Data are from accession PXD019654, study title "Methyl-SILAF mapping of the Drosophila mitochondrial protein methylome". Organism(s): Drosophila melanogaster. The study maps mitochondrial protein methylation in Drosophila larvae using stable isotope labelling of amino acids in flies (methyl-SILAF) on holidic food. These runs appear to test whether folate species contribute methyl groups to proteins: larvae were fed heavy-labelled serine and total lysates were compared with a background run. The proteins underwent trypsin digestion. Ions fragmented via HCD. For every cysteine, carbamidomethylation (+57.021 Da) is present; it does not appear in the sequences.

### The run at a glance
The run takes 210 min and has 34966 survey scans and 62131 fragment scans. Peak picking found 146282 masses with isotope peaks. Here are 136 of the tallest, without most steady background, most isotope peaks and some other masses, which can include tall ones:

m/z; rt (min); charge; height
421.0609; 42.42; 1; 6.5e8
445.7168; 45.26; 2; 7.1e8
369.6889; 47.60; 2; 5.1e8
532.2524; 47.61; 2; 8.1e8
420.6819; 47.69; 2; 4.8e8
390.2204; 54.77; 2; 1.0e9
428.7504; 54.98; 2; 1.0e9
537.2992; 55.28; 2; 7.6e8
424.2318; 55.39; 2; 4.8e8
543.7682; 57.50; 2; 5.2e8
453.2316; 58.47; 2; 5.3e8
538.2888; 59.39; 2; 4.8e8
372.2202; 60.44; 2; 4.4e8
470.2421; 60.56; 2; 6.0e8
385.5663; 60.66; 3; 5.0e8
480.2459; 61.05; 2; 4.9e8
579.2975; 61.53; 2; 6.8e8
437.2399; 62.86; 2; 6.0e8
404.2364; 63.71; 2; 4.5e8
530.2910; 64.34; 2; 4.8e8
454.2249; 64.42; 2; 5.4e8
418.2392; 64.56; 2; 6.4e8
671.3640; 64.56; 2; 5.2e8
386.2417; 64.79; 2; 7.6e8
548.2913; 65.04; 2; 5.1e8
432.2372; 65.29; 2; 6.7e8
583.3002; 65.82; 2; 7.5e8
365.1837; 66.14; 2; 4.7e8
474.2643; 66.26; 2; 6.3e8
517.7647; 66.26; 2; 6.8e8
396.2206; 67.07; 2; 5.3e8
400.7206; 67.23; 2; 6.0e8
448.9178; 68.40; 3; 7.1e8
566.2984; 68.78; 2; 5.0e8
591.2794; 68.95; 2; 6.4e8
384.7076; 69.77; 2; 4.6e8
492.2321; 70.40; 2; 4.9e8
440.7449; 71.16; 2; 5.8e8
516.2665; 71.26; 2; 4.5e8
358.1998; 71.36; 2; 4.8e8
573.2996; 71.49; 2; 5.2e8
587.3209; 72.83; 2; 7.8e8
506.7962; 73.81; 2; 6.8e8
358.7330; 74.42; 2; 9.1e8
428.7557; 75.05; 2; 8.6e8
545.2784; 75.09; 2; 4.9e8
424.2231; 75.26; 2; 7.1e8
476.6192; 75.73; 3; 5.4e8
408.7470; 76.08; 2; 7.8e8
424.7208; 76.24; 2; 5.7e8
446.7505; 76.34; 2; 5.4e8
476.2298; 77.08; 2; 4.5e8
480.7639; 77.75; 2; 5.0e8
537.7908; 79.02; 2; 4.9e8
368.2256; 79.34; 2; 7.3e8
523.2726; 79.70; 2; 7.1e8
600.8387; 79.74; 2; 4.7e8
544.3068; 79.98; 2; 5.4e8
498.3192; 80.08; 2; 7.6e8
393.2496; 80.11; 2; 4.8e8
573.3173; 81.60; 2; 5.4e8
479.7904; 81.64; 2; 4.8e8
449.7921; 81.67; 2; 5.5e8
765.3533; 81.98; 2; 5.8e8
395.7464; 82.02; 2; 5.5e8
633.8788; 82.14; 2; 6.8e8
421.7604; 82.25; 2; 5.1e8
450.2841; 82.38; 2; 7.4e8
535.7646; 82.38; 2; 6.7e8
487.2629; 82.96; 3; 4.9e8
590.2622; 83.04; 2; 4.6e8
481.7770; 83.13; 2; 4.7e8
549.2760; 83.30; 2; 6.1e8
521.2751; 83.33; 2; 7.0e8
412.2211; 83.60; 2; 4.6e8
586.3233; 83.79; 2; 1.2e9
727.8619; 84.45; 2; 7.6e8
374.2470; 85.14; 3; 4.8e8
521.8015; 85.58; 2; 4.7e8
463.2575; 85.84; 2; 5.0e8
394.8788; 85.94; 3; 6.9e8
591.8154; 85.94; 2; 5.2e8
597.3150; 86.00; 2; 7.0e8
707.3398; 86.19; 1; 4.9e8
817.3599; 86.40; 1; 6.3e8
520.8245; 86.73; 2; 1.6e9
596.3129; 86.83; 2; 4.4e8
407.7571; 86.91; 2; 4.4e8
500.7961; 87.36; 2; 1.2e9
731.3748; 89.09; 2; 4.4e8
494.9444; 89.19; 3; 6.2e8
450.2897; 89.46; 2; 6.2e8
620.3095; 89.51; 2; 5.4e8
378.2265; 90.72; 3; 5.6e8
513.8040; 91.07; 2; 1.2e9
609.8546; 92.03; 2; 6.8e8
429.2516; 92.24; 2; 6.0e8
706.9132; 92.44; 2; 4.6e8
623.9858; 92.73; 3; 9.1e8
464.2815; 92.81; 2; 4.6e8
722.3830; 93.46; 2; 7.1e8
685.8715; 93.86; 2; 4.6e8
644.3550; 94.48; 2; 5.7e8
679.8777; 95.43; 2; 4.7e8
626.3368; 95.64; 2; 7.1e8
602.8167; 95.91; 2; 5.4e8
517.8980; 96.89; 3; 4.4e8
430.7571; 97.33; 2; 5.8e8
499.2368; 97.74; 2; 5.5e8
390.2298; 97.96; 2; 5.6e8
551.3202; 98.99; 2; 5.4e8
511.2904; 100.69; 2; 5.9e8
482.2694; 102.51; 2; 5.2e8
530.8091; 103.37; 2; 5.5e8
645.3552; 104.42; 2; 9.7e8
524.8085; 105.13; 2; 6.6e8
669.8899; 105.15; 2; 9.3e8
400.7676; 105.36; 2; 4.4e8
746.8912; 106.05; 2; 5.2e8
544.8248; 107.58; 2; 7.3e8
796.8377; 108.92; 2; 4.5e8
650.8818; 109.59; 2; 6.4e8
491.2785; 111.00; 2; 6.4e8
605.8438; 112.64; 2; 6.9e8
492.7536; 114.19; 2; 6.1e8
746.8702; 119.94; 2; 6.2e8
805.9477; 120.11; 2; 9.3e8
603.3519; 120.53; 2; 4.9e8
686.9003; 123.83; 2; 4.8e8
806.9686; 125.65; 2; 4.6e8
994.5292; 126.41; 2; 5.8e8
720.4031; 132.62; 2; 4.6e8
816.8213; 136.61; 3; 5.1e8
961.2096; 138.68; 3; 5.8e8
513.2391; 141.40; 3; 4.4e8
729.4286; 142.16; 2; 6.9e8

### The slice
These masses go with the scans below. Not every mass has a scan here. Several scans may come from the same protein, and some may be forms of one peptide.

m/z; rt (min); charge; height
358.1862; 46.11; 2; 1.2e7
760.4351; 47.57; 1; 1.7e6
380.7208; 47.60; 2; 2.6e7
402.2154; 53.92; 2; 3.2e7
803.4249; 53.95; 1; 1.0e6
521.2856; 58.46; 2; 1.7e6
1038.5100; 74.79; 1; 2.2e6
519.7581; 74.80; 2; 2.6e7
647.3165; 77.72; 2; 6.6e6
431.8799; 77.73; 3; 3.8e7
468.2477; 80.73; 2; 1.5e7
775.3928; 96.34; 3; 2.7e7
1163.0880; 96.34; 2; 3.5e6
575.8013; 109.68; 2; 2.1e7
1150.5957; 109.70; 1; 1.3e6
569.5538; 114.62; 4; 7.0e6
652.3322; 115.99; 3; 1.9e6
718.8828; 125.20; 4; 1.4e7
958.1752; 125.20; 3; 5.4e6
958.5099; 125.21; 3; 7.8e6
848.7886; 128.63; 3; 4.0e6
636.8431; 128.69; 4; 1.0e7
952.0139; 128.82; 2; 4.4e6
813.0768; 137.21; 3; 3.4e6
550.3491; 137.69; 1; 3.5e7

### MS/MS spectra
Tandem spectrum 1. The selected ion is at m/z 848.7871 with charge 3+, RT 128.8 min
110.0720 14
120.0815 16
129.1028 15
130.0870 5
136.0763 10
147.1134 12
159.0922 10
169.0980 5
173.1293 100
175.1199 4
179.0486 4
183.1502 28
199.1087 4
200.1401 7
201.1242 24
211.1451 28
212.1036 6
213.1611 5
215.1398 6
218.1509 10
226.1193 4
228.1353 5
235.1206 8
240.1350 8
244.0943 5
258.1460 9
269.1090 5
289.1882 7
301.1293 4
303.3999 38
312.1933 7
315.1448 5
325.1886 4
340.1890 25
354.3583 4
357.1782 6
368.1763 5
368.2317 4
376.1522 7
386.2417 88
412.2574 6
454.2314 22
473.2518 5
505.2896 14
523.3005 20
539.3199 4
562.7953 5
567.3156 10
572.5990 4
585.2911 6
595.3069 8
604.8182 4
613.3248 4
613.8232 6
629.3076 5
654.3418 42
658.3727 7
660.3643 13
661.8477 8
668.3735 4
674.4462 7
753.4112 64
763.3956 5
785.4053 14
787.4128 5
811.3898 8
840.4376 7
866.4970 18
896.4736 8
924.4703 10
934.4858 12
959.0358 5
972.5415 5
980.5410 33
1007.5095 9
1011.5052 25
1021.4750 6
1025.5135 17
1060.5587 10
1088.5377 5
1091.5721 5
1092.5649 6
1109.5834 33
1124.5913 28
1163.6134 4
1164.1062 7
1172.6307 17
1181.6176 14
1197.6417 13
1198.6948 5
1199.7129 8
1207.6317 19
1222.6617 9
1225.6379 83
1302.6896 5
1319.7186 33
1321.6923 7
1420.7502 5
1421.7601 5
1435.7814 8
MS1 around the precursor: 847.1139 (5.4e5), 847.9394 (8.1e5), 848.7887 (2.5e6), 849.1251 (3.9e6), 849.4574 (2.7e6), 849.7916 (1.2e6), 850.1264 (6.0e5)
Peaks accounted for: 147.11 (y1 +K), 218.15 (y2 +A), 289.19 (y3 +A), 386.24 (y4 +P), 523.30 (y5 +H), 654.34 (y6 +M), 753.41 (y7 +V), 866.50 (y8 +L), 980.54 (y9 +N), 1109.58 (y10 +E), 1222.66 (y11 +L), 1319.72 (y12 +P), 660.36 (y12^2), 1172.63 (y21^2), 201.12 (b2 +SL), 258.15 (b3 +G), 629.31 (b6 +GWQ), 785.41 (b7 +R), 1011.51 (b9 +PE), 1124.59 (b10 +I), 562.80 (b10^2), 1225.64 (b11 +T), 613.32 (b11^2), 661.85 (b12^2 +P), 1435.78 (b13 +L), 896.47 (b16^2 +ENL), 1164.11 (b21^2), 129.10 (y1-H2O), 130.09 (y1-NH3), 200.14 (y2-H2O), 368.23 (y4-H2O), 1091.57 (y10-H2O), 1092.56 (y10-NH3), 1302.69 (y12-NH3), 1163.61 (y21-H2O^2), 240.14 (b3-H2O), 1207.63 (b11-H2O), 173.13 (a2), 1197.64 (a11), 169.10 (int PA), 183.15 (int PL-CO), 199.11 (int TP), 211.15 (int PL), 213.16 (int LV), 215.14 (int IT), 228.14 (int NL), 235.12 (int HP), 244.09 (int EN), 269.11 (int MH), 301.13 (int GGW), 312.19 (int ITP), 315.14 (int WQ), 340.19 (int PEI), 357.18 (int LEN), 368.18 (int VMH), 454.23 (int PLEN), 567.32 (int PLENL), 110.07 (Imm-H), 159.09 (Imm-W), 613.82 (b11^2+i)
First choice: SLGGWQRPEITPLENLVMHPAAK - firm, 99%
Source protein: Branched-chain-amino-acid aminotransferase (Bcat, Q9VYD5)

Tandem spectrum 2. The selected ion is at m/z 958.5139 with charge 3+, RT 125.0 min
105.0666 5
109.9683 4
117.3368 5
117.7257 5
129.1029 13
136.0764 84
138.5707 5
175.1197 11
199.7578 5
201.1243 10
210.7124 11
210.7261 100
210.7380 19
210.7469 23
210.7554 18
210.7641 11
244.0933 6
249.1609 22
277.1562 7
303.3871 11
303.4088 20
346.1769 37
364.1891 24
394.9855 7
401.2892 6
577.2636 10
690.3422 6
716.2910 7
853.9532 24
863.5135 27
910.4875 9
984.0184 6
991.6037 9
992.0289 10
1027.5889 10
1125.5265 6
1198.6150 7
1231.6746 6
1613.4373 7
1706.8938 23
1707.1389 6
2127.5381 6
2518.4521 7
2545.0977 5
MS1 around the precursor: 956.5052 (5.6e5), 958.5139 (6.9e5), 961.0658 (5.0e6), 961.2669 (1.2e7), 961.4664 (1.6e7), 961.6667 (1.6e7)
Peaks accounted for: 175.12 (y1 +R), 401.29 (y3 +LI), 863.51 (y7), 991.60 (y8 +K), 1706.89 (y14), 853.95 (y14^2), 910.49 (y15^2 +I), 992.03 (y16^2 +Y), 1198.62 (y20^2), 201.12 (b2 +IS), 364.19 (b3 +Y), 1231.67 (y10-NH3), 346.18 (b3-H2O), 244.09 (int QD), 249.16 (int YL-CO), 277.16 (int YL), 716.29 (int PTMEQE), 136.08 (Imm-Y)
First choice: ISYLGQDLYIPTMEQEKPVHELIR selected as M+1 - good, 90%
Source protein: Branched-chain-amino-acid aminotransferase (Bcat, Q9VYD5)

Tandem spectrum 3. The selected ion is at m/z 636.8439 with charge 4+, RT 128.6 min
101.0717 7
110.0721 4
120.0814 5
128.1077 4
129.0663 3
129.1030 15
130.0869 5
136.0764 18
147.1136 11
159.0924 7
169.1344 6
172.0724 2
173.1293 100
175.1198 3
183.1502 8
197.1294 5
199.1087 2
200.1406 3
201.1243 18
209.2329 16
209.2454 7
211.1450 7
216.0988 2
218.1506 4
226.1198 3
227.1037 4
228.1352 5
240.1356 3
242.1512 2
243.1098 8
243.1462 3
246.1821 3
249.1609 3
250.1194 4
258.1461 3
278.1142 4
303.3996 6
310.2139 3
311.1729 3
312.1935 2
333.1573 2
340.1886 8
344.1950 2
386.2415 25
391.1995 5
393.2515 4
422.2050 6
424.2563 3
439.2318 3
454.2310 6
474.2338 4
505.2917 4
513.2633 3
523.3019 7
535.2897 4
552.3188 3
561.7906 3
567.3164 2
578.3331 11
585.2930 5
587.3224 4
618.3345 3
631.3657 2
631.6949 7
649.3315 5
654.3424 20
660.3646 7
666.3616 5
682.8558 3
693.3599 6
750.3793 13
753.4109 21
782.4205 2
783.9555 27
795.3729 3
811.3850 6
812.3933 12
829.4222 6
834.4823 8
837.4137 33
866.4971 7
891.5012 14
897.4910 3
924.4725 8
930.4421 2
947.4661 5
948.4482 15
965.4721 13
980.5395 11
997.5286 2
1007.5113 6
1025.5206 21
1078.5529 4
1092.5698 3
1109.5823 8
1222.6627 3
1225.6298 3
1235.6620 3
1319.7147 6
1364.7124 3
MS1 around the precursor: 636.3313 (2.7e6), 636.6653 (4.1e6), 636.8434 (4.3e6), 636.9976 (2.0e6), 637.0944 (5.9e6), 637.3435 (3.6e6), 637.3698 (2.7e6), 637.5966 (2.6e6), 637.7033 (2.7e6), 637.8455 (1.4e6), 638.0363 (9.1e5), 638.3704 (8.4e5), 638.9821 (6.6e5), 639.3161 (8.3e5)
Same neutral mass as scan 1, at another charge and at about the same time. The peaks in common include scan 1's y6, y7, y8, y9, y10, y11, y12 and y12^2.
Peaks accounted for: 147.11 (y1 +K), 218.15 (y2 +A), 386.24 (y4 +PA), 523.30 (y5 +H), 654.34 (y6 +M), 753.41 (y7 +V), 866.50 (y8 +L), 980.54 (y9 +N), 1109.58 (y10 +E), 1222.66 (y11 +L), 1319.71 (y12 +P), 660.36 (y12^2), 587.32 (y16^3), 201.12 (b2 +SL), 258.15 (b3 +G), 1225.63 (b11), 129.10 (y1-H2O), 130.09 (y1-NH3), 200.14 (y2-H2O), 240.14 (b3-H2O), 173.13 (a2), 228.14 (int LGG), 312.19 (int ITP), 340.19 (int PEI), 454.23 (int PLEN), 567.32 (int PLENL), 101.07 (Imm-Q), 110.07 (Imm-H), 159.09 (Imm-W)
First choice: SLGGWQRPEITPLENLVMHPAAK - firm, 99%
Source protein: Branched-chain-amino-acid aminotransferase (Bcat, Q9VYD5)
Looks chimeric with: AGNPVLNYLQSGDGQFVK, 3+, precursor 636.33. Ions: 129.07 (b2), 243.11 (b3), 246.18 (y2), 393.25 (y3), 439.23 (b5), 552.32 (b6), 578.33 (y5), 666.36 (b7), 693.36 (y6), 750.38 (y7), 829.42 (b8), 837.41 (y8), 965.47 (y9), 1078.55 (y10)

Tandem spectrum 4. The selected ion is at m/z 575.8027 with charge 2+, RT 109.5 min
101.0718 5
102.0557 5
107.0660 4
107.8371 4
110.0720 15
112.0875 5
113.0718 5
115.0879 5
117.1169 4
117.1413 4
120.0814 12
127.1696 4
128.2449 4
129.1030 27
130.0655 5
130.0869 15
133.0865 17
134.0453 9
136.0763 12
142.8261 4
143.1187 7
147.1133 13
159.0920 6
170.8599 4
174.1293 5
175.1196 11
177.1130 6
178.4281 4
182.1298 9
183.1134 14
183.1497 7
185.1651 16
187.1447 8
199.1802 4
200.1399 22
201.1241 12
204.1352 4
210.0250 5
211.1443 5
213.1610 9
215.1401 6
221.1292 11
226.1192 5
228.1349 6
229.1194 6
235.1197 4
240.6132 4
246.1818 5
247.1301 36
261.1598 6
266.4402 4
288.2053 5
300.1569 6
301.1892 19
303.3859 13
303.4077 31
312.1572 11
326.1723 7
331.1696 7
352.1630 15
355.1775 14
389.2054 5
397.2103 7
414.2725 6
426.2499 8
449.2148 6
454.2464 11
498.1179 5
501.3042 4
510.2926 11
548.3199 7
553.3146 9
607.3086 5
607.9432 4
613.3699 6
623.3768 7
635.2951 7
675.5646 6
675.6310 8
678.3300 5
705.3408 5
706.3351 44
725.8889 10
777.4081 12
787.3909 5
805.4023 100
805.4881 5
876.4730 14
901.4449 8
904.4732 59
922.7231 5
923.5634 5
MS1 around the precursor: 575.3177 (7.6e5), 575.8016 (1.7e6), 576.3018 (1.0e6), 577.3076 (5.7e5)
Peaks accounted for: 134.05 (y1 +D), 247.13 (y2 +I), 352.16 (b3 +VDH), 449.21 (b4 +P), 635.30 (b5 +W), 706.34 (b6 +A), 805.40 (b7 +V), 904.47 (b8 +V), 229.12 (y2-H2O), 787.39 (b7-H2O), 777.41 (a7), 876.47 (a8), 355.18 (int PWA), 454.25 (int PWAV), 553.31 (int PWAVV), 110.07 (Imm-H), 159.09 (Imm-W)
First choice: VDHPWAVVID - firm, 99%
Source protein: Branched-chain-amino-acid aminotransferase (Bcat, Q9VYD5)

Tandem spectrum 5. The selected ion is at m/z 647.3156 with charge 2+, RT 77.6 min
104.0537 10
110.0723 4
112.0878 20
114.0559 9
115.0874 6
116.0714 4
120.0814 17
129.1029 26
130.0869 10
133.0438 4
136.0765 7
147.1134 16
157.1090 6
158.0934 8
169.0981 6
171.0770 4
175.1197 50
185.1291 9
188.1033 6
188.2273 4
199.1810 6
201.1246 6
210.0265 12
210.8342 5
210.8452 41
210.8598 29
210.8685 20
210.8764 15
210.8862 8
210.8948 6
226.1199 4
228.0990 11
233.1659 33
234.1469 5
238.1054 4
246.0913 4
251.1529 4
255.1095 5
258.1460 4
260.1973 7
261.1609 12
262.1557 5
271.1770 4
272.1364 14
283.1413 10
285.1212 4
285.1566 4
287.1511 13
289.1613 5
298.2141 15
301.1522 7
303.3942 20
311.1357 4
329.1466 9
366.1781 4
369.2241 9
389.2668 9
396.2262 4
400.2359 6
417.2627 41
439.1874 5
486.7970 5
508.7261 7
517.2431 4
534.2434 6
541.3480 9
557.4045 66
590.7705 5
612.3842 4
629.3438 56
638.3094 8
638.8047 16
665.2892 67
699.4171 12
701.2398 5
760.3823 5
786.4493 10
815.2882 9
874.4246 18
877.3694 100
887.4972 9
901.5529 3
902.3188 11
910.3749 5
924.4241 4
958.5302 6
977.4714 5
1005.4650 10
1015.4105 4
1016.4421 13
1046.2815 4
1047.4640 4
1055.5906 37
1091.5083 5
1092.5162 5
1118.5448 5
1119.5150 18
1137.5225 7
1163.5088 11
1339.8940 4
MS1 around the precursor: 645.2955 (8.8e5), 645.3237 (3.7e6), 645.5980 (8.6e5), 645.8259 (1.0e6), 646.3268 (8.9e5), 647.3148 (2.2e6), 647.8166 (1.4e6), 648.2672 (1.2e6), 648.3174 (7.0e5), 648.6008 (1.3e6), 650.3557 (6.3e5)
Peaks accounted for: 175.12 (y1 +R), 289.16 (y2 +N), 534.24 (y4 +NM), 665.29 (y5 +M), 877.37 (y7 +PD), 439.19 (y7^2), 517.24 (y8^2 +R), 590.77 (y9^2 +F), 261.16 (b2 +IF), 417.26 (b3 +R), 629.34 (b5 +PD), 760.38 (b6 +M), 874.42 (b7 +N), 1005.47 (b8 +M), 1119.52 (b9 +N), 157.11 (y1-H2O), 158.09 (y1-NH3), 272.14 (y2-NH3), 1016.44 (y8-NH3), 508.73 (y8-NH3^2), 1163.51 (y9-NH3), 400.24 (b3-NH3), 233.17 (a2), 389.27 (a3), 977.47 (a8), 638.31 (precursor-H2O^2), 638.80 (precursor-NH3^2), 246.09 (int MN), 104.05 (Imm-M), 112.09 (Imm-R-NH3), 120.08 (Imm-F)
First choice: IFRPDMNMNR - firm, 99%
Source protein: Branched-chain-amino-acid aminotransferase (Bcat, Q9VYD5)

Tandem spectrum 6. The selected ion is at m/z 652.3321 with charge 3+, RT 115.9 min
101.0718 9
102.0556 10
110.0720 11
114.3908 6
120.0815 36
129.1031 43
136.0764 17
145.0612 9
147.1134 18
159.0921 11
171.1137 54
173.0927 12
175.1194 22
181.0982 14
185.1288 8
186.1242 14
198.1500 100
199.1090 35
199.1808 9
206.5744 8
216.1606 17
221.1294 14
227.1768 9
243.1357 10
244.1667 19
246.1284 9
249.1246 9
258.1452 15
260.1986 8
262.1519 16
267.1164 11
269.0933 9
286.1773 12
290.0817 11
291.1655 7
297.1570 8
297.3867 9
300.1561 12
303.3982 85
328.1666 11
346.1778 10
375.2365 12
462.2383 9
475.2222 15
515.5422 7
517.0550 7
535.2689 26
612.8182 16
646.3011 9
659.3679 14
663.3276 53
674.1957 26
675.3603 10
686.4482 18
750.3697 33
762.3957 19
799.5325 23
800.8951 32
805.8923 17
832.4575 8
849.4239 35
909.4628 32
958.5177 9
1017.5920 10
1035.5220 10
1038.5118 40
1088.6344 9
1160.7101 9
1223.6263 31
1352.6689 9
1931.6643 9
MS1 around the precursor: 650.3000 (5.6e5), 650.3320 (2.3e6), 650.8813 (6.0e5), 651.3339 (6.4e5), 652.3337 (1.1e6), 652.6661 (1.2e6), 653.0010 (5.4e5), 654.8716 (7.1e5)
Peaks accounted for: 175.12 (y1 +R), 262.15 (y2 +S), 375.24 (y3 +L), 535.27 (y4 +C), 663.33 (y5 +Q), 762.40 (y6 +V), 909.46 (y7 +F), 1038.51 (y8 +E), 1223.63 (y10 +GK), 1352.67 (y11 +E), 750.37 (y12^2 +F), 800.90 (y13^2 +T), 849.42 (y14^2 +P), 145.06 (b2 +SG), 258.15 (b3 +L), 646.30 (y5-NH3), 328.17 (int PTF-H2O), 346.18 (int PTF), 462.24 (int FEGK), 475.22 (int PTFE), 101.07 (Imm-Q), 102.06 (Imm-E), 120.08 (Imm-F)
First choice: SGLPTFEGKEFVQCLSR - firm, 99%
Source protein: Branched-chain-amino-acid aminotransferase (Bcat, Q9VYD5)

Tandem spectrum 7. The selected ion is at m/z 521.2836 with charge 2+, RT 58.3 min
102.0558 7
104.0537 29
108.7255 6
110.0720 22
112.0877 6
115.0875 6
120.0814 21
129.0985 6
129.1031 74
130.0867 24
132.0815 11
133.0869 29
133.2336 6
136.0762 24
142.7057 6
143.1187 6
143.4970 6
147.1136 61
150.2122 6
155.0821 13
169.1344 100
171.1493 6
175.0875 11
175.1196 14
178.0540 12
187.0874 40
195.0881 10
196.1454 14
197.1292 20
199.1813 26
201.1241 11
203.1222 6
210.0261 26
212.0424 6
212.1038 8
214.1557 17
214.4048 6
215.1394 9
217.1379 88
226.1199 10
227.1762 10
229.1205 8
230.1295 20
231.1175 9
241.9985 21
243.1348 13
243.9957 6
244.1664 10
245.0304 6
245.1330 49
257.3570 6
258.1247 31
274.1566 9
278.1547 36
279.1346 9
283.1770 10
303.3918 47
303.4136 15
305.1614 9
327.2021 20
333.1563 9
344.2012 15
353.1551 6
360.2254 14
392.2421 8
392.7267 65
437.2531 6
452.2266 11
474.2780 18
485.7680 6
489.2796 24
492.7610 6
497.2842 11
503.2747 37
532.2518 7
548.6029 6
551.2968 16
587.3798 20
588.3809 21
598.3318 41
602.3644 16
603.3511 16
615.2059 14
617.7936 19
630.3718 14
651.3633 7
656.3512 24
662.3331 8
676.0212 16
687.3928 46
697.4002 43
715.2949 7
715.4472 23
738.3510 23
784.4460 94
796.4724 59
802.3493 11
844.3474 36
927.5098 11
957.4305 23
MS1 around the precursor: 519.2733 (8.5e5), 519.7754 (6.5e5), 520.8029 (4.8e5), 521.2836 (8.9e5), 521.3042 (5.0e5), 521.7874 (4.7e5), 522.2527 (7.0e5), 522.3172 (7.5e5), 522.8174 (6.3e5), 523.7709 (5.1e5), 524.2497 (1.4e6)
Peaks accounted for: 147.11 (y1 +K), 474.28 (y4 +GNR), 630.37 (y6 +GV), 687.39 (y7 +G), 344.20 (y7^2), 784.45 (y8 +P), 392.73 (y8^2), 485.77 (y9^2 +W), 258.12 (b2 +AW), 129.10 (y1-H2O), 130.09 (y1-NH3), 230.13 (a2), 112.09 (Imm-R-NH3)
First choice: AWPGGVGNRK - firm, 99%
Source protein: Branched-chain-amino-acid aminotransferase (Bcat, Q9VYD5)

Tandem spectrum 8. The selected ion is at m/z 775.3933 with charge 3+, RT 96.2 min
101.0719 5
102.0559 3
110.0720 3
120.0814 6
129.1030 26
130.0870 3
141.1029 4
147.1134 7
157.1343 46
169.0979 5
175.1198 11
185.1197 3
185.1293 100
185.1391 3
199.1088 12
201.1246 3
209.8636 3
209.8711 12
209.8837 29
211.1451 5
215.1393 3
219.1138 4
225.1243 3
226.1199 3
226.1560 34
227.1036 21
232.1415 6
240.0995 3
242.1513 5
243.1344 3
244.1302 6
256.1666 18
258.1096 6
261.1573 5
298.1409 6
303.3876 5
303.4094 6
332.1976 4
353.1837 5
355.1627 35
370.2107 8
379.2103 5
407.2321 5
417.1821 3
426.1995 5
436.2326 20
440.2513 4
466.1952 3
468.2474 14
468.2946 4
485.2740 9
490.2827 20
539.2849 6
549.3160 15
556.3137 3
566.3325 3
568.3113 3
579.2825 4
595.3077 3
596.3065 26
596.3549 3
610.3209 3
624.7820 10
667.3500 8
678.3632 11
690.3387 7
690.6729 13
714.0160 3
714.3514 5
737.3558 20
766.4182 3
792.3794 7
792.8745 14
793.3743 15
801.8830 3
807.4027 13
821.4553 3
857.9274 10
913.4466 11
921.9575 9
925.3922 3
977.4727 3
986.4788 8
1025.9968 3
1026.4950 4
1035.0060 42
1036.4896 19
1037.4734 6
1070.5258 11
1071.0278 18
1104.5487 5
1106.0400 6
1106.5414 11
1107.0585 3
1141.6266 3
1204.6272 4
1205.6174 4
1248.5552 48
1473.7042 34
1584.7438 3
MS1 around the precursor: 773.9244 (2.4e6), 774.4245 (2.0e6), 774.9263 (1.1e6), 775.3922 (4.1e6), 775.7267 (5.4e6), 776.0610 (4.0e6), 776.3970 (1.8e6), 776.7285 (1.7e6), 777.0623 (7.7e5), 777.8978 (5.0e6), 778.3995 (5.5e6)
Peaks accounted for: 175.12 (y1 +R), 232.14 (y2 +G), 379.21 (y3 +F), 436.23 (y4 +G), 549.32 (y5 +L), 678.36 (y6 +E), 807.40 (y7 +E), 1248.56 (y11), 624.78 (y11^2), 1473.70 (y13 +PK), 737.36 (y13^2), 857.93 (y15^2 +LQ), 921.96 (y16^2 +Q), 986.48 (y17^2 +E), 1035.01 (y18^2 +P), 690.34 (y18^3), 1070.53 (y19^2 +A), 714.02 (y19^3), 1106.04 (y20^2 +A), 185.13 (b2 +LA), 256.17 (b3 +A), 610.32 (b6 +PEQ), 1584.74 (y14-NH3), 792.38 (y14-H2O^2), 792.87 (y14-NH3^2), 913.45 (y16-NH3^2), 977.47 (y17-H2O^2), 1026.00 (y18-H2O^2), 1026.50 (y18-NH3^2), 157.13 (a2), 141.10 (int AP-CO), 169.10 (int AP), 199.11 (int PE-CO), 215.14 (int EL-CO), 225.12 (int EL-H2O), 226.12 (int QP), 226.16 (int PK), 227.10 (int PE), 240.10 (int EQ-H2O), 242.15 (int QL), 243.13 (int EL), 258.11 (int EQ), 298.14 (int APE), 355.16 (int PEQ), 370.21 (int QLQ), 426.20 (int APEQ), 468.25 (int PEQL), 596.31 (int PEQLQ), 101.07 (Imm-Q), 102.06 (Imm-E), 120.08 (Imm-F), 690.67 (y18^3+i), 714.35 (y19^3+i), 793.37 (y14-NH3^2+i), 1071.03 (y19^2+i), 1106.54 (y20^2+i)
First choice: LAAPEQLQPKPDNDEELGFGR - firm, 99%
Source protein: Branched-chain-amino-acid aminotransferase (Bcat, Q9VYD5)

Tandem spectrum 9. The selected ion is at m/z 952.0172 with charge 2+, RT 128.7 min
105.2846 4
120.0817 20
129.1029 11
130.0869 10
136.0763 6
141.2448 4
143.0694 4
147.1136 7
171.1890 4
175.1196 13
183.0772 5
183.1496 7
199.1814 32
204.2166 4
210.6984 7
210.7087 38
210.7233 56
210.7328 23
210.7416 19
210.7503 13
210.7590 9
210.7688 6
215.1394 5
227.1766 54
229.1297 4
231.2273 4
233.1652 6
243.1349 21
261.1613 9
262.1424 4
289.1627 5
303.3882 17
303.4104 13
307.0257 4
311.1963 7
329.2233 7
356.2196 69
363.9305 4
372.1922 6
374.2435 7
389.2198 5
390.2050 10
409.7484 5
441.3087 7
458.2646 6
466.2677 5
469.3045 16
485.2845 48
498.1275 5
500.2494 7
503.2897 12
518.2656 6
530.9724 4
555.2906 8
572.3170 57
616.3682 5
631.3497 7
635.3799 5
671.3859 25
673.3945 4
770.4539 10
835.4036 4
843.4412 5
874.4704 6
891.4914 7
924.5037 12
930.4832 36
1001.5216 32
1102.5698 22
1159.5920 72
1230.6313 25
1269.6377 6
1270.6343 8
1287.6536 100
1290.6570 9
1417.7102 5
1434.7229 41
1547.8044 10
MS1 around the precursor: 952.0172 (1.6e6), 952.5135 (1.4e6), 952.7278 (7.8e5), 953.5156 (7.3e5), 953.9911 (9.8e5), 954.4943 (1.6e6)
Peaks accounted for: 175.12 (y1 +R), 289.16 (y2 +N), 485.28 (y4 +PV), 572.32 (y5 +S), 671.39 (y6 +V), 770.45 (y7 +V), 930.48 (y8 +C), 1001.52 (y9 +A), 1102.57 (y10 +T), 1159.59 (y11 +G), 1230.63 (y12 +A), 1287.65 (y13 +G), 1434.72 (y14 +F), 1547.80 (y15 +L), 227.18 (b2 +LL), 356.22 (b3 +E), 469.30 (b4 +L), 616.37 (b5 +F), 673.39 (b6 +G), 555.29 (y5-NH3), 1269.64 (y13-H2O), 1270.63 (y13-NH3), 199.18 (a2), 441.31 (a4), 215.14 (int LE-CO), 233.17 (int LF-CO), 243.13 (int LE), 261.16 (int LF), 372.19 (int ELF-H2O), 389.22 (int LFGA), 390.21 (int ELF), 503.29 (int LELF), 120.08 (Imm-F)
First choice: LLELFGAGTACVVSPVNR - firm, 99%
Source protein: Branched-chain-amino-acid aminotransferase (Bcat, Q9VYD5)

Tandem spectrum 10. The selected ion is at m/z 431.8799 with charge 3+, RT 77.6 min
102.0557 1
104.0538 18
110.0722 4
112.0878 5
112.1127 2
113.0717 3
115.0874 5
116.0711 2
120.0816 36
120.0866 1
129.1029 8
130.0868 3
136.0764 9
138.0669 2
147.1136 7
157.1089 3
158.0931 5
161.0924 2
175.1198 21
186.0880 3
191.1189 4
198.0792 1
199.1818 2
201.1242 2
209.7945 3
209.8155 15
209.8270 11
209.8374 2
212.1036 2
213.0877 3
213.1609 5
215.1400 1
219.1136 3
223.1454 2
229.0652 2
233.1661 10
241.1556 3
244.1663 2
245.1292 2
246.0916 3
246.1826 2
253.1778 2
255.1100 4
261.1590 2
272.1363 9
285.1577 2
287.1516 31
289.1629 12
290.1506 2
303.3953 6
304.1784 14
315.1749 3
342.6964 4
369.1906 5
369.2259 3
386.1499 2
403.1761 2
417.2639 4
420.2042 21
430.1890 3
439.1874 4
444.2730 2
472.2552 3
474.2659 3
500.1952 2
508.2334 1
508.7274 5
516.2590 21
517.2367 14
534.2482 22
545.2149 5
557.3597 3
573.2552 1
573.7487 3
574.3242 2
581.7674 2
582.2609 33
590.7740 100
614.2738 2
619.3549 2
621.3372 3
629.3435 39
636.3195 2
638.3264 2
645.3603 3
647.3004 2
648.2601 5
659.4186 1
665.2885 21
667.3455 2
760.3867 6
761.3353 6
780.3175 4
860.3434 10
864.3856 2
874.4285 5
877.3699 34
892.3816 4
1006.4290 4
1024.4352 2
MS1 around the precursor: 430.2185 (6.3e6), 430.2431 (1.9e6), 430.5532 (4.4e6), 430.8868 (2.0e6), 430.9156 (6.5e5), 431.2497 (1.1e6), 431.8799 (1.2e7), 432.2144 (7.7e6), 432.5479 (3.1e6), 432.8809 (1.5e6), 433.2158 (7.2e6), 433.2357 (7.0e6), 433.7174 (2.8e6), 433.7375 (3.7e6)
The same neutral mass as scan 5, in a different charge state and at about the same time. The peaks in common include scan 5's y1, y2, y4, y5, y7, y7^2, y8^2 and y9^2.
Peaks accounted for: 175.12 (y1 +R), 289.16 (y2 +N), 420.20 (y3 +M), 534.25 (y4 +N), 665.29 (y5 +M), 780.32 (y6 +D), 877.37 (y7 +P), 439.19 (y7^2), 517.24 (y8^2 +R), 590.77 (y9^2 +F), 261.16 (b2 +IF), 417.26 (b3 +R), 629.34 (b5 +PD), 315.17 (b5^2), 760.39 (b6 +M), 874.43 (b7 +N), 157.11 (y1-H2O), 158.09 (y1-NH3), 272.14 (y2-NH3), 403.18 (y3-NH3), 648.26 (y5-NH3), 860.34 (y7-NH3), 508.23 (y8-H2O^2), 508.73 (y8-NH3^2), 581.77 (y9-H2O^2), 582.26 (y9-NH3^2), 233.17 (a2), 213.09 (int PD), 246.09 (int MN), 304.18 (int FR), 369.19 (int RPD), 516.26 (int FRPD), 104.05 (Imm-M), 112.09 (Imm-R-NH3), 120.08 (Imm-F)
First choice: IFRPDMNMNR - firm, 99%
Source protein: Branched-chain-amino-acid aminotransferase (Bcat, Q9VYD5)

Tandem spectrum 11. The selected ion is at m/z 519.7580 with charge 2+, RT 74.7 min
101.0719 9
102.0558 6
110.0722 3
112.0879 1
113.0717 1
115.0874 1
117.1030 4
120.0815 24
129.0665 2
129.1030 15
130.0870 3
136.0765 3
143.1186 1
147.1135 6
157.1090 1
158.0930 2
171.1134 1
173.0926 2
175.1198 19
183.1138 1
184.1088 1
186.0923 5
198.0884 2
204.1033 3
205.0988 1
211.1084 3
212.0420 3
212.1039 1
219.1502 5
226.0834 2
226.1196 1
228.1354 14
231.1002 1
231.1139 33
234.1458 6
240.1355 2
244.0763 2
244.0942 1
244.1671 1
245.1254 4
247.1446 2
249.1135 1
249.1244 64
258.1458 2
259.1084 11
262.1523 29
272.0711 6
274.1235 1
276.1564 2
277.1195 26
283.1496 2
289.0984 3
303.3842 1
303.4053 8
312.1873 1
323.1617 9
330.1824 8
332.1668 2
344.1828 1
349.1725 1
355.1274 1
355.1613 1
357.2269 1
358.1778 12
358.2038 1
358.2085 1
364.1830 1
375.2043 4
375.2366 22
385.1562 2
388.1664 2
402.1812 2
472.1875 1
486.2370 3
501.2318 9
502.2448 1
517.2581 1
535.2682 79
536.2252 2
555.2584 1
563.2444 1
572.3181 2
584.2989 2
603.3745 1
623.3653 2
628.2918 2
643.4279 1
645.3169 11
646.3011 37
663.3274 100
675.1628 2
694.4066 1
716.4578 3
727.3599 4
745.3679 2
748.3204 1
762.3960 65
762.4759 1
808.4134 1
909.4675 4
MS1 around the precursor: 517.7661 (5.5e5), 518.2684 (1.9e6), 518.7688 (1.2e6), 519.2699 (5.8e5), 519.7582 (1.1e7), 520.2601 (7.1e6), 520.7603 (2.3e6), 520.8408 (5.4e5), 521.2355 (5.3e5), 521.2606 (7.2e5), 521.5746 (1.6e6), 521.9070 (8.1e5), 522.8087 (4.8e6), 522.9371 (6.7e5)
Relative to scan 6, this peptide measures about 916.47 Da lighter. The peaks in common include scan 6's y1, y2, y3, y4, y5, y6 and y7.
Peaks accounted for: 175.12 (y1 +R), 262.15 (y2 +S), 375.24 (y3 +L), 535.27 (y4 +C), 663.33 (y5 +Q), 332.17 (y5^2), 762.40 (y6 +V), 909.47 (y7 +F), 277.12 (b2 +EF), 157.11 (y1-H2O), 158.09 (y1-NH3), 245.13 (y2-NH3), 357.23 (y3-H2O), 358.21 (y3-NH3), 517.26 (y4-H2O), 645.32 (y5-H2O), 646.30 (y5-NH3), 323.16 (y5-H2O^2), 745.37 (y6-NH3), 259.11 (b2-H2O), 358.18 (b3-H2O), 486.24 (b4-H2O), 102.06 (a1), 249.12 (a2), 219.15 (int FV-CO), 228.14 (int VQ), 247.14 (int FV), 274.12 (int CL), 289.10 (int QC), 375.20 (int FVQ), 388.17 (int VQC), 402.18 (int QCL), 101.07 (Imm-Q), 112.09 (Imm-R-NH3), 120.08 (Imm-F)
First choice: EFVQCLSR - firm, 99%
Source protein: Branched-chain-amino-acid aminotransferase (Bcat, Q9VYD5)

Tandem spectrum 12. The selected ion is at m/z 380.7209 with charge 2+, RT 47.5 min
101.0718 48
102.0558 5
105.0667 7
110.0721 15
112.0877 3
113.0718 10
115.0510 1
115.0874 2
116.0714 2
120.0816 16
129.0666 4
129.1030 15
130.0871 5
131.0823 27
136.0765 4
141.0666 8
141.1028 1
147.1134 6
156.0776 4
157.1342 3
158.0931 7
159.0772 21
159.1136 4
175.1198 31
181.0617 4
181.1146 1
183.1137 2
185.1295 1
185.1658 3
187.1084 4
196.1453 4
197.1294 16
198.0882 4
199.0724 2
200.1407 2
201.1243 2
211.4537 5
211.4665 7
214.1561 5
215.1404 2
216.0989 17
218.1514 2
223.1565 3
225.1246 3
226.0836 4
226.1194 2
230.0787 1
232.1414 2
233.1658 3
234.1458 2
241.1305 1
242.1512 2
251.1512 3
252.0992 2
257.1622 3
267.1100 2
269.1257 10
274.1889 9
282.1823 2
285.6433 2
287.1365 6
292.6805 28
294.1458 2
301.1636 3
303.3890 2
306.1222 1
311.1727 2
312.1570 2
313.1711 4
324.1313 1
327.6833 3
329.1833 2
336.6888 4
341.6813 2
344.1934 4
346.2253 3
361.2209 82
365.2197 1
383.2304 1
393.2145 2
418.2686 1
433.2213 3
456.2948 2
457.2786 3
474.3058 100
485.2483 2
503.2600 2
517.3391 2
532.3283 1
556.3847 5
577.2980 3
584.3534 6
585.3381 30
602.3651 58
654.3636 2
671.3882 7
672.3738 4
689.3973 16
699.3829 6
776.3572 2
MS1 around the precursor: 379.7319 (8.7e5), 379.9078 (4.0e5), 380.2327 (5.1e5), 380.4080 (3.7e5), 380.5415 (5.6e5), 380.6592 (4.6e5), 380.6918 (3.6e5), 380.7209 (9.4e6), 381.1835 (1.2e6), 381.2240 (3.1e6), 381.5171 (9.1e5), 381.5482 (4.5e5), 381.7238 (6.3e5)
Peaks accounted for: 175.12 (y1 +R), 274.19 (y2 +V), 361.22 (y3 +S), 474.31 (y4 +I), 602.37 (y5 +Q), 689.40 (y6 +S), 159.08 (b2 +AS), 287.14 (b3 +Q), 158.09 (y1-NH3), 257.16 (y2-NH3), 344.19 (y3-NH3), 456.29 (y4-H2O), 457.28 (y4-NH3), 584.35 (y5-H2O), 585.34 (y5-NH3), 292.68 (y5-H2O^2), 671.39 (y6-H2O), 672.37 (y6-NH3), 336.69 (y6-NH3^2), 141.07 (b2-H2O), 269.13 (b3-H2O), 131.08 (a2), 159.11 (int SV-CO), 183.11 (int IS-H2O), 187.11 (int SV), 198.09 (int SQ-H2O), 201.12 (int IS), 214.16 (int QI-CO), 216.10 (int SQ), 242.15 (int QI), 311.17 (int SQI-H2O), 329.18 (int SQI), 101.07 (Imm-Q), 112.09 (Imm-R-NH3)
First choice: ASQISVR - firm, 99%
Source protein: Branched-chain-amino-acid aminotransferase (Bcat, Q9VYD5)

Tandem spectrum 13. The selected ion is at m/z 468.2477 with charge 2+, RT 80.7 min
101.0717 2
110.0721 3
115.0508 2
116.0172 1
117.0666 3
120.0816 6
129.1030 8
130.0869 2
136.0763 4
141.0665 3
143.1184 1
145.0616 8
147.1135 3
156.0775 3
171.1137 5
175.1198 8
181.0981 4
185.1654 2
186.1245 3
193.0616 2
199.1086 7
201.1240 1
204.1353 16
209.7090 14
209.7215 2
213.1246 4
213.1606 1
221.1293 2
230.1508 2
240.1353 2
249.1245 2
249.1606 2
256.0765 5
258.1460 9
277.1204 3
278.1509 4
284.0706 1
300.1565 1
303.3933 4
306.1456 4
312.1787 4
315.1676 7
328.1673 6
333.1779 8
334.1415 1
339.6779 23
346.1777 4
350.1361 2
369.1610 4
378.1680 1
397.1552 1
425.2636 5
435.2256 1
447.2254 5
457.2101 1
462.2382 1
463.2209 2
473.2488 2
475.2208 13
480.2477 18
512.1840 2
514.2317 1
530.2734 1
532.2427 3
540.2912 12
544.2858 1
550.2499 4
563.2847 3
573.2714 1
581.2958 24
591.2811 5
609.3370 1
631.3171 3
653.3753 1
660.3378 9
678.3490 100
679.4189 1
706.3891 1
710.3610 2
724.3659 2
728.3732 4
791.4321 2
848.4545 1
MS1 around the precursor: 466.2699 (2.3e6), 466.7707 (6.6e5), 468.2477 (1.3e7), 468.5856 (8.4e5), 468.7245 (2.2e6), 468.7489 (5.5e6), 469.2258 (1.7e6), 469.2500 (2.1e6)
Compared with scan 6, this peptide measures about 1019.49 Da lighter. Recurring here: that scan's b2 and b3. Shifted by that mass, divided by the ion's charge: that scan's y10 to 204.14 (y2 here), y11 to 333.18 (y3 here), y14^2 to 339.68 (y6^2 here).
Peaks accounted for: 147.11 (y1 +K), 204.14 (y2 +G), 333.18 (y3 +E), 480.25 (y4 +F), 581.30 (y5 +T), 678.35 (y6 +P), 339.68 (y6^2), 791.43 (y7 +L), 848.45 (y8 +G), 145.06 (b2 +SG), 258.15 (b3 +L), 129.10 (y1-H2O), 130.09 (y1-NH3), 186.12 (y2-H2O), 315.17 (y3-H2O), 462.24 (y4-H2O), 463.22 (y4-NH3), 563.28 (y5-H2O), 660.34 (y6-H2O), 240.14 (b3-H2O), 117.07 (a2), 230.15 (a3), 143.12 (int GL-CO), 171.11 (int GL), 181.10 (int PT-H2O), 199.11 (int PT), 221.13 (int TF-CO), 249.12 (int TF), 277.12 (int FE), 328.17 (int PTF-H2O), 334.14 (int FEG), 346.18 (int PTF), 378.17 (int TFE), 475.22 (int PTFE), 532.24 (int PTFEG), 120.08 (Imm-F)
First choice: SGLPTFEGK - firm, 99%
Source protein: Branched-chain-amino-acid aminotransferase (Bcat, Q9VYD5)

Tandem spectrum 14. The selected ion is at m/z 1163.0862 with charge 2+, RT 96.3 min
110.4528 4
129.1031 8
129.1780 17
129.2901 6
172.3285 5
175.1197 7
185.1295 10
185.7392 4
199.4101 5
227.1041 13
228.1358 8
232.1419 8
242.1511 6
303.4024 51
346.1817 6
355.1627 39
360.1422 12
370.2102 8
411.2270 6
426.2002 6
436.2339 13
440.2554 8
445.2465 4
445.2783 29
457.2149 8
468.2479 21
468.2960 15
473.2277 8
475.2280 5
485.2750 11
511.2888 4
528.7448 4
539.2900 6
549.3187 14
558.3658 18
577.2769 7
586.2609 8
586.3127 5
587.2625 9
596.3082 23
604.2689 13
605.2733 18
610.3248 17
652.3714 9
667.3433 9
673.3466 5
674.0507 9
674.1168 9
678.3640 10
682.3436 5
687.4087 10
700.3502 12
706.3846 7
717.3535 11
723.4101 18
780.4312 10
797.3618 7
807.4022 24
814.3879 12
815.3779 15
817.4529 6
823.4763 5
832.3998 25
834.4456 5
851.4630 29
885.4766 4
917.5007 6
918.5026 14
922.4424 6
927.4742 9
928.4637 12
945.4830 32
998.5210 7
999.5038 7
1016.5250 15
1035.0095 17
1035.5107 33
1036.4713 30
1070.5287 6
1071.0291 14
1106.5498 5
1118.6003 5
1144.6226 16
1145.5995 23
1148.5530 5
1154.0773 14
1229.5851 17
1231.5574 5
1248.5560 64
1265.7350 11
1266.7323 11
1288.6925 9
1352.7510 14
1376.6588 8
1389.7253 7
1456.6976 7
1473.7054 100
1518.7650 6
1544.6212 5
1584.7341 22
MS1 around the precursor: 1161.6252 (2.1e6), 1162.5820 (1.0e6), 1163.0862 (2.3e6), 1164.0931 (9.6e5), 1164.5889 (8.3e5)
Peaks accounted for: 175.12 (y1 +R), 232.14 (y2 +G), 436.23 (y4 +GF), 549.32 (y5 +L), 678.36 (y6 +E), 807.40 (y7 +E), 922.44 (y8 +D), 1036.47 (y9 +N), 1248.56 (y11 +PD), 1376.66 (y12 +K), 1473.71 (y13 +P), 1035.01 (y18^2), 1070.53 (y19^2 +A), 185.13 (b2 +LA), 610.32 (b6), 723.41 (b7 +L), 851.46 (b8 +Q), 1288.69 (b12), 1456.70 (y13-NH3), 1584.73 (y14-NH3), 706.38 (b7-NH3), 834.45 (b8-NH3), 823.48 (a8), 1154.08 (precursor-NH3^2), 355.16 (int PEQ), 370.21 (int QLQ), 426.20 (int APEQ), 468.25 (int PEQL), 596.31 (int PEQLQ), 1035.51 (y18^2+i), 1071.03 (y19^2+i)
First choice: LAAPEQLQPKPDNDEELGFGR selected as M+1 - firm, 99%
Source protein: Branched-chain-amino-acid aminotransferase (Bcat, Q9VYD5)

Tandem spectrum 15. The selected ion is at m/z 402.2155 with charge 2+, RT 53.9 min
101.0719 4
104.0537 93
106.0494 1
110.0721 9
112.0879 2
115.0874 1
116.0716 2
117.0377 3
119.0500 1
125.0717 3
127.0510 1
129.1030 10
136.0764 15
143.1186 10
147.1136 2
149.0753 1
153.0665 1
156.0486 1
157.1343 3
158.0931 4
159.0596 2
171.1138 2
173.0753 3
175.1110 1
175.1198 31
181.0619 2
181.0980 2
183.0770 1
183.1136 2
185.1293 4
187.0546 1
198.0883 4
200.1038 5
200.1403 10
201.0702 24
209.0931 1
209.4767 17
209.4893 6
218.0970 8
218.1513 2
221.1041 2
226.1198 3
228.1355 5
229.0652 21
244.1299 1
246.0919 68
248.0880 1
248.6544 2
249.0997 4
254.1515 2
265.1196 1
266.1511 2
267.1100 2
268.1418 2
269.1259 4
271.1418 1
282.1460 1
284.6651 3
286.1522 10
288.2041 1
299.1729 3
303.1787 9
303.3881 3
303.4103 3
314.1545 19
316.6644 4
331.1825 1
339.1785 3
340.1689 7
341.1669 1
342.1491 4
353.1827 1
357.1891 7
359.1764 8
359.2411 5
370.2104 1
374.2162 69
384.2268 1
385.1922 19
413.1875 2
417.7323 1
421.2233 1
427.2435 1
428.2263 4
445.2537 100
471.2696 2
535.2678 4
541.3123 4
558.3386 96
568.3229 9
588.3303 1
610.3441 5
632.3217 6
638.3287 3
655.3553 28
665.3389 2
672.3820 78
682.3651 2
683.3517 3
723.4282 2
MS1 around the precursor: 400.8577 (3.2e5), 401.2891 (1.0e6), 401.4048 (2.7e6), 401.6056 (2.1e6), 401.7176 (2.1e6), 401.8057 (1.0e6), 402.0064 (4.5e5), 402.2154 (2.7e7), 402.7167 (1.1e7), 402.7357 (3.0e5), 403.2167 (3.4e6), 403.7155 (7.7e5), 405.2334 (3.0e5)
Peaks accounted for: 175.12 (y1 +R), 303.18 (y2 +Q), 374.22 (y3 +A), 445.25 (y4 +A), 558.34 (y5 +L), 672.38 (y6 +N), 246.09 (b2 +MN), 359.18 (b3 +L), 158.09 (y1-NH3), 286.15 (y2-NH3), 357.19 (y3-NH3), 427.24 (y4-H2O), 428.23 (y4-NH3), 541.31 (y5-NH3), 655.36 (y6-NH3), 229.07 (b2-NH3), 341.17 (b3-H2O), 342.15 (b3-NH3), 413.19 (b4-NH3), 218.10 (a2), 331.18 (a3), 157.13 (int LA-CO), 185.13 (int LA), 200.10 (int AQ), 200.14 (int NL-CO), 228.14 (int NL), 271.14 (int AAQ), 299.17 (int NLA), 370.21 (int NLAA), 384.23 (int LAAQ), 101.07 (Imm-Q), 104.05 (Imm-M), 112.09 (Imm-R-NH3)
First choice: MNLAAQR - firm, 99%
Source protein: Branched-chain-amino-acid aminotransferase (Bcat, Q9VYD5)

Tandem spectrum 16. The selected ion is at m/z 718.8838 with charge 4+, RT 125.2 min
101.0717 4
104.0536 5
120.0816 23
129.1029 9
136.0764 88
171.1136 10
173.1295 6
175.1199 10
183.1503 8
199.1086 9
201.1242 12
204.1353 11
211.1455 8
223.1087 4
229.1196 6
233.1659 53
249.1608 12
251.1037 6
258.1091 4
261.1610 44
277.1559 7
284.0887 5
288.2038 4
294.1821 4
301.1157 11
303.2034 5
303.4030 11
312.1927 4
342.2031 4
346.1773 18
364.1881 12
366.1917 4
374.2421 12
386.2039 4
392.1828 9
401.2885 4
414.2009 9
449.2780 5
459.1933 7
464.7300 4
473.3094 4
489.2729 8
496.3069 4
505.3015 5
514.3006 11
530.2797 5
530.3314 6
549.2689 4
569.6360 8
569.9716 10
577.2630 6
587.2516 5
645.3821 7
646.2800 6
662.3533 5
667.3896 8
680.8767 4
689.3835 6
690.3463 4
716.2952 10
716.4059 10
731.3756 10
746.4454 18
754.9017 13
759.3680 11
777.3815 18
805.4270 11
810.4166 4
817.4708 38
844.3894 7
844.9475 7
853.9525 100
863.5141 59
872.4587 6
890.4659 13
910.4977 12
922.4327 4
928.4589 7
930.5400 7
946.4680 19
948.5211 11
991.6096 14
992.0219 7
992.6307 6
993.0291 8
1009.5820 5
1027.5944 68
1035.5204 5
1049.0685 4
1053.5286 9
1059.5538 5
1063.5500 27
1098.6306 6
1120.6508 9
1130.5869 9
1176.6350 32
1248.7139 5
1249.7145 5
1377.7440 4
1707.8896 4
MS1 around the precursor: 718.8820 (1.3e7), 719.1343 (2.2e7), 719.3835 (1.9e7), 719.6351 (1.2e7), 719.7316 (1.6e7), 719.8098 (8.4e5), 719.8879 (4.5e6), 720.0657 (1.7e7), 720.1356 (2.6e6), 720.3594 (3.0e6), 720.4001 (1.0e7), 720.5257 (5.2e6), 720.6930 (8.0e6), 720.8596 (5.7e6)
Peaks accounted for: 175.12 (y1 +R), 288.20 (y2 +I), 401.29 (y3 +L), 530.33 (y4 +E), 667.39 (y5 +H), 863.51 (y7 +PV), 991.61 (y8 +K), 496.31 (y8^2), 1120.65 (y9 +E), 1248.71 (y10 +Q), 1377.74 (y11 +E), 689.38 (y11^2), 754.90 (y12^2 +M), 805.43 (y13^2 +T), 853.95 (y14^2 +P), 569.64 (y14^3), 910.50 (y15^2 +I), 992.02 (y16^2 +Y), 201.12 (b2 +IS), 364.19 (b3 +Y), 662.35 (b6 +LGQ), 777.38 (b7 +D), 890.47 (b8 +L), 1053.53 (b9 +Y), 844.95 (y14-H2O^2), 346.18 (b3-H2O), 759.37 (b7-H2O), 872.46 (b8-H2O), 1035.52 (b9-H2O), 173.13 (a2), 171.11 (int LG), 183.15 (int IP-CO), 211.15 (int IP), 223.11 (int SY-CO), 229.12 (int DL), 249.16 (int YL-CO), 251.10 (int SY), 258.11 (int EQ), 277.16 (int YL), 301.12 (int GQD), 386.20 (int QEK), 392.18 (int DLY), 414.20 (int LGQD), 459.19 (int PTME), 587.25 (int PTMEQ), 716.30 (int PTMEQE), 101.07 (Imm-Q), 104.05 (Imm-M), 136.08 (Imm-Y), 569.97 (y14^3+i), 1249.71 (y10+i)
First choice: ISYLGQDLYIPTMEQEKPVHELIR - firm, 99%
Source protein: Branched-chain-amino-acid aminotransferase (Bcat, Q9VYD5)
Looks chimeric with: TPIGSFQSQLAPLTATQLGAR, 3+, precursor 719.73. Ions: 199.11 (b2), 312.19 (b3), 716.41 (y7), 731.38 (b7), 930.54 (y9), 946.47 (b9), 1027.59 (y10), 1059.55 (b10), 1098.63 (y11), 1130.59 (b11)

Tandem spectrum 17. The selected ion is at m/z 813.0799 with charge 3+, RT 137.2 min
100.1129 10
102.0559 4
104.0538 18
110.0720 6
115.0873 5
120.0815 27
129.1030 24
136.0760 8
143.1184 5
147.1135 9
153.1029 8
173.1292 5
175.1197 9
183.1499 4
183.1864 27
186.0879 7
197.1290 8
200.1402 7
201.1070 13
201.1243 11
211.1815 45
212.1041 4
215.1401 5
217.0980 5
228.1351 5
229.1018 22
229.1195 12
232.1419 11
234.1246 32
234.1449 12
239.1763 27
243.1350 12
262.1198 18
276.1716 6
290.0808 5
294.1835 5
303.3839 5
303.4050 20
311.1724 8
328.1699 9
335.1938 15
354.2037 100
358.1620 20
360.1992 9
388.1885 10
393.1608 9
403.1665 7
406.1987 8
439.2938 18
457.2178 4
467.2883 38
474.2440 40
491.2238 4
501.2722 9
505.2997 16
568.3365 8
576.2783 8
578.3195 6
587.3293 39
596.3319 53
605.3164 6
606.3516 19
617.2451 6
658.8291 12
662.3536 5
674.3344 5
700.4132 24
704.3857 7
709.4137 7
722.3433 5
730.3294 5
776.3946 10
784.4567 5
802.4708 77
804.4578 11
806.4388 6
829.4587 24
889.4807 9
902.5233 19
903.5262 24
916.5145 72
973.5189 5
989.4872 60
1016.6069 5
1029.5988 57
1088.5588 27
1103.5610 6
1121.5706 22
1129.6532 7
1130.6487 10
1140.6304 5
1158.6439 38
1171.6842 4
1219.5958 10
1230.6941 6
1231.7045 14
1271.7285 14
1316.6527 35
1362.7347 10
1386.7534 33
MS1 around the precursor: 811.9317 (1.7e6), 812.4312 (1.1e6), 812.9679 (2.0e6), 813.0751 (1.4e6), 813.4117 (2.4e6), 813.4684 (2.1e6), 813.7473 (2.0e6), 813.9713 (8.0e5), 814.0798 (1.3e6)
Peaks accounted for: 175.12 (y1 +R), 232.14 (y2 +G), 360.20 (y3 +Q), 474.24 (y4 +N), 587.33 (y5 +L), 700.41 (y6 +L), 829.46 (y7 +E), 989.49 (y8 +C), 1088.56 (y9 +V), 1219.60 (y10 +M), 1316.65 (y11 +P), 658.83 (y11^2), 276.17 (b2 +FK), 662.35 (b6), 776.39 (b7 +N), 889.48 (b8 +I), 1121.57 (b10 +TM), 457.22 (y4-NH3), 1103.56 (b10-H2O), 328.17 (int PMV), 403.17 (int CEL), 617.25 (int PMVCE), 730.33 (int PMVCEL), 102.06 (Imm-E), 104.05 (Imm-M), 120.08 (Imm-F)
First choice: FKVSEANITMPMVCELLNQGR - firm, 99%
Source protein: Branched-chain-amino-acid aminotransferase (Bcat, Q9VYD5)

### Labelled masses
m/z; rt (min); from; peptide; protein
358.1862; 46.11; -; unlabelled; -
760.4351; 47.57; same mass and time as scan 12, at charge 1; ASQISVR; Bcat
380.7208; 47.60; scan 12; ASQISVR; Bcat
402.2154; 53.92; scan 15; MNLAAQR; Bcat
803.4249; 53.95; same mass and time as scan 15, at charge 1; MNLAAQR; Bcat
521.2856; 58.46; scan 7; AWPGGVGNRK; Bcat
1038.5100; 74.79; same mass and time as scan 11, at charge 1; EFVQCLSR; Bcat
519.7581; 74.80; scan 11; EFVQCLSR; Bcat
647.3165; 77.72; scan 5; IFRPDMNMNR; Bcat
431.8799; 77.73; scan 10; IFRPDMNMNR; Bcat
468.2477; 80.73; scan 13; SGLPTFEGK; Bcat
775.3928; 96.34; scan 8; LAAPEQLQPKPDNDEELGFGR; Bcat
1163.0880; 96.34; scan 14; LAAPEQLQPKPDNDEELGFGR selected as M+1; Bcat
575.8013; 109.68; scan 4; VDHPWAVVID; Bcat
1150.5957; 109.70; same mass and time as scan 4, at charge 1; VDHPWAVVID; Bcat
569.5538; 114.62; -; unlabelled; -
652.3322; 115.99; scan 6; SGLPTFEGKEFVQCLSR; Bcat
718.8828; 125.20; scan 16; ISYLGQDLYIPTMEQEKPVHELIR; Bcat
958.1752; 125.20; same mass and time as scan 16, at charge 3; ISYLGQDLYIPTMEQEKPVHELIR; Bcat
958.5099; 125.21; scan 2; ISYLGQDLYIPTMEQEKPVHELIR selected as M+1; Bcat
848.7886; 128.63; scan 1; SLGGWQRPEITPLENLVMHPAAK; Bcat
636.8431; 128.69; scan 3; SLGGWQRPEITPLENLVMHPAAK; Bcat
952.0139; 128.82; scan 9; LLELFGAGTACVVSPVNR; Bcat
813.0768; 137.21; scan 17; FKVSEANITMPMVCELLNQGR; Bcat
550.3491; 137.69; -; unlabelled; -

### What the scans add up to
- Scans 1, 2, 3, 4, 5, 6, 7, 8, 9, 10, 11, 12, 13, 14, 15, 16 and 17: 13 peptides of Branched-chain-amino-acid aminotransferase (Bcat, Q9VYD5). These scans cover residues 80-107, 121-143, 167-200, 270-279, 361-423 and 434-443 of its 443 residues.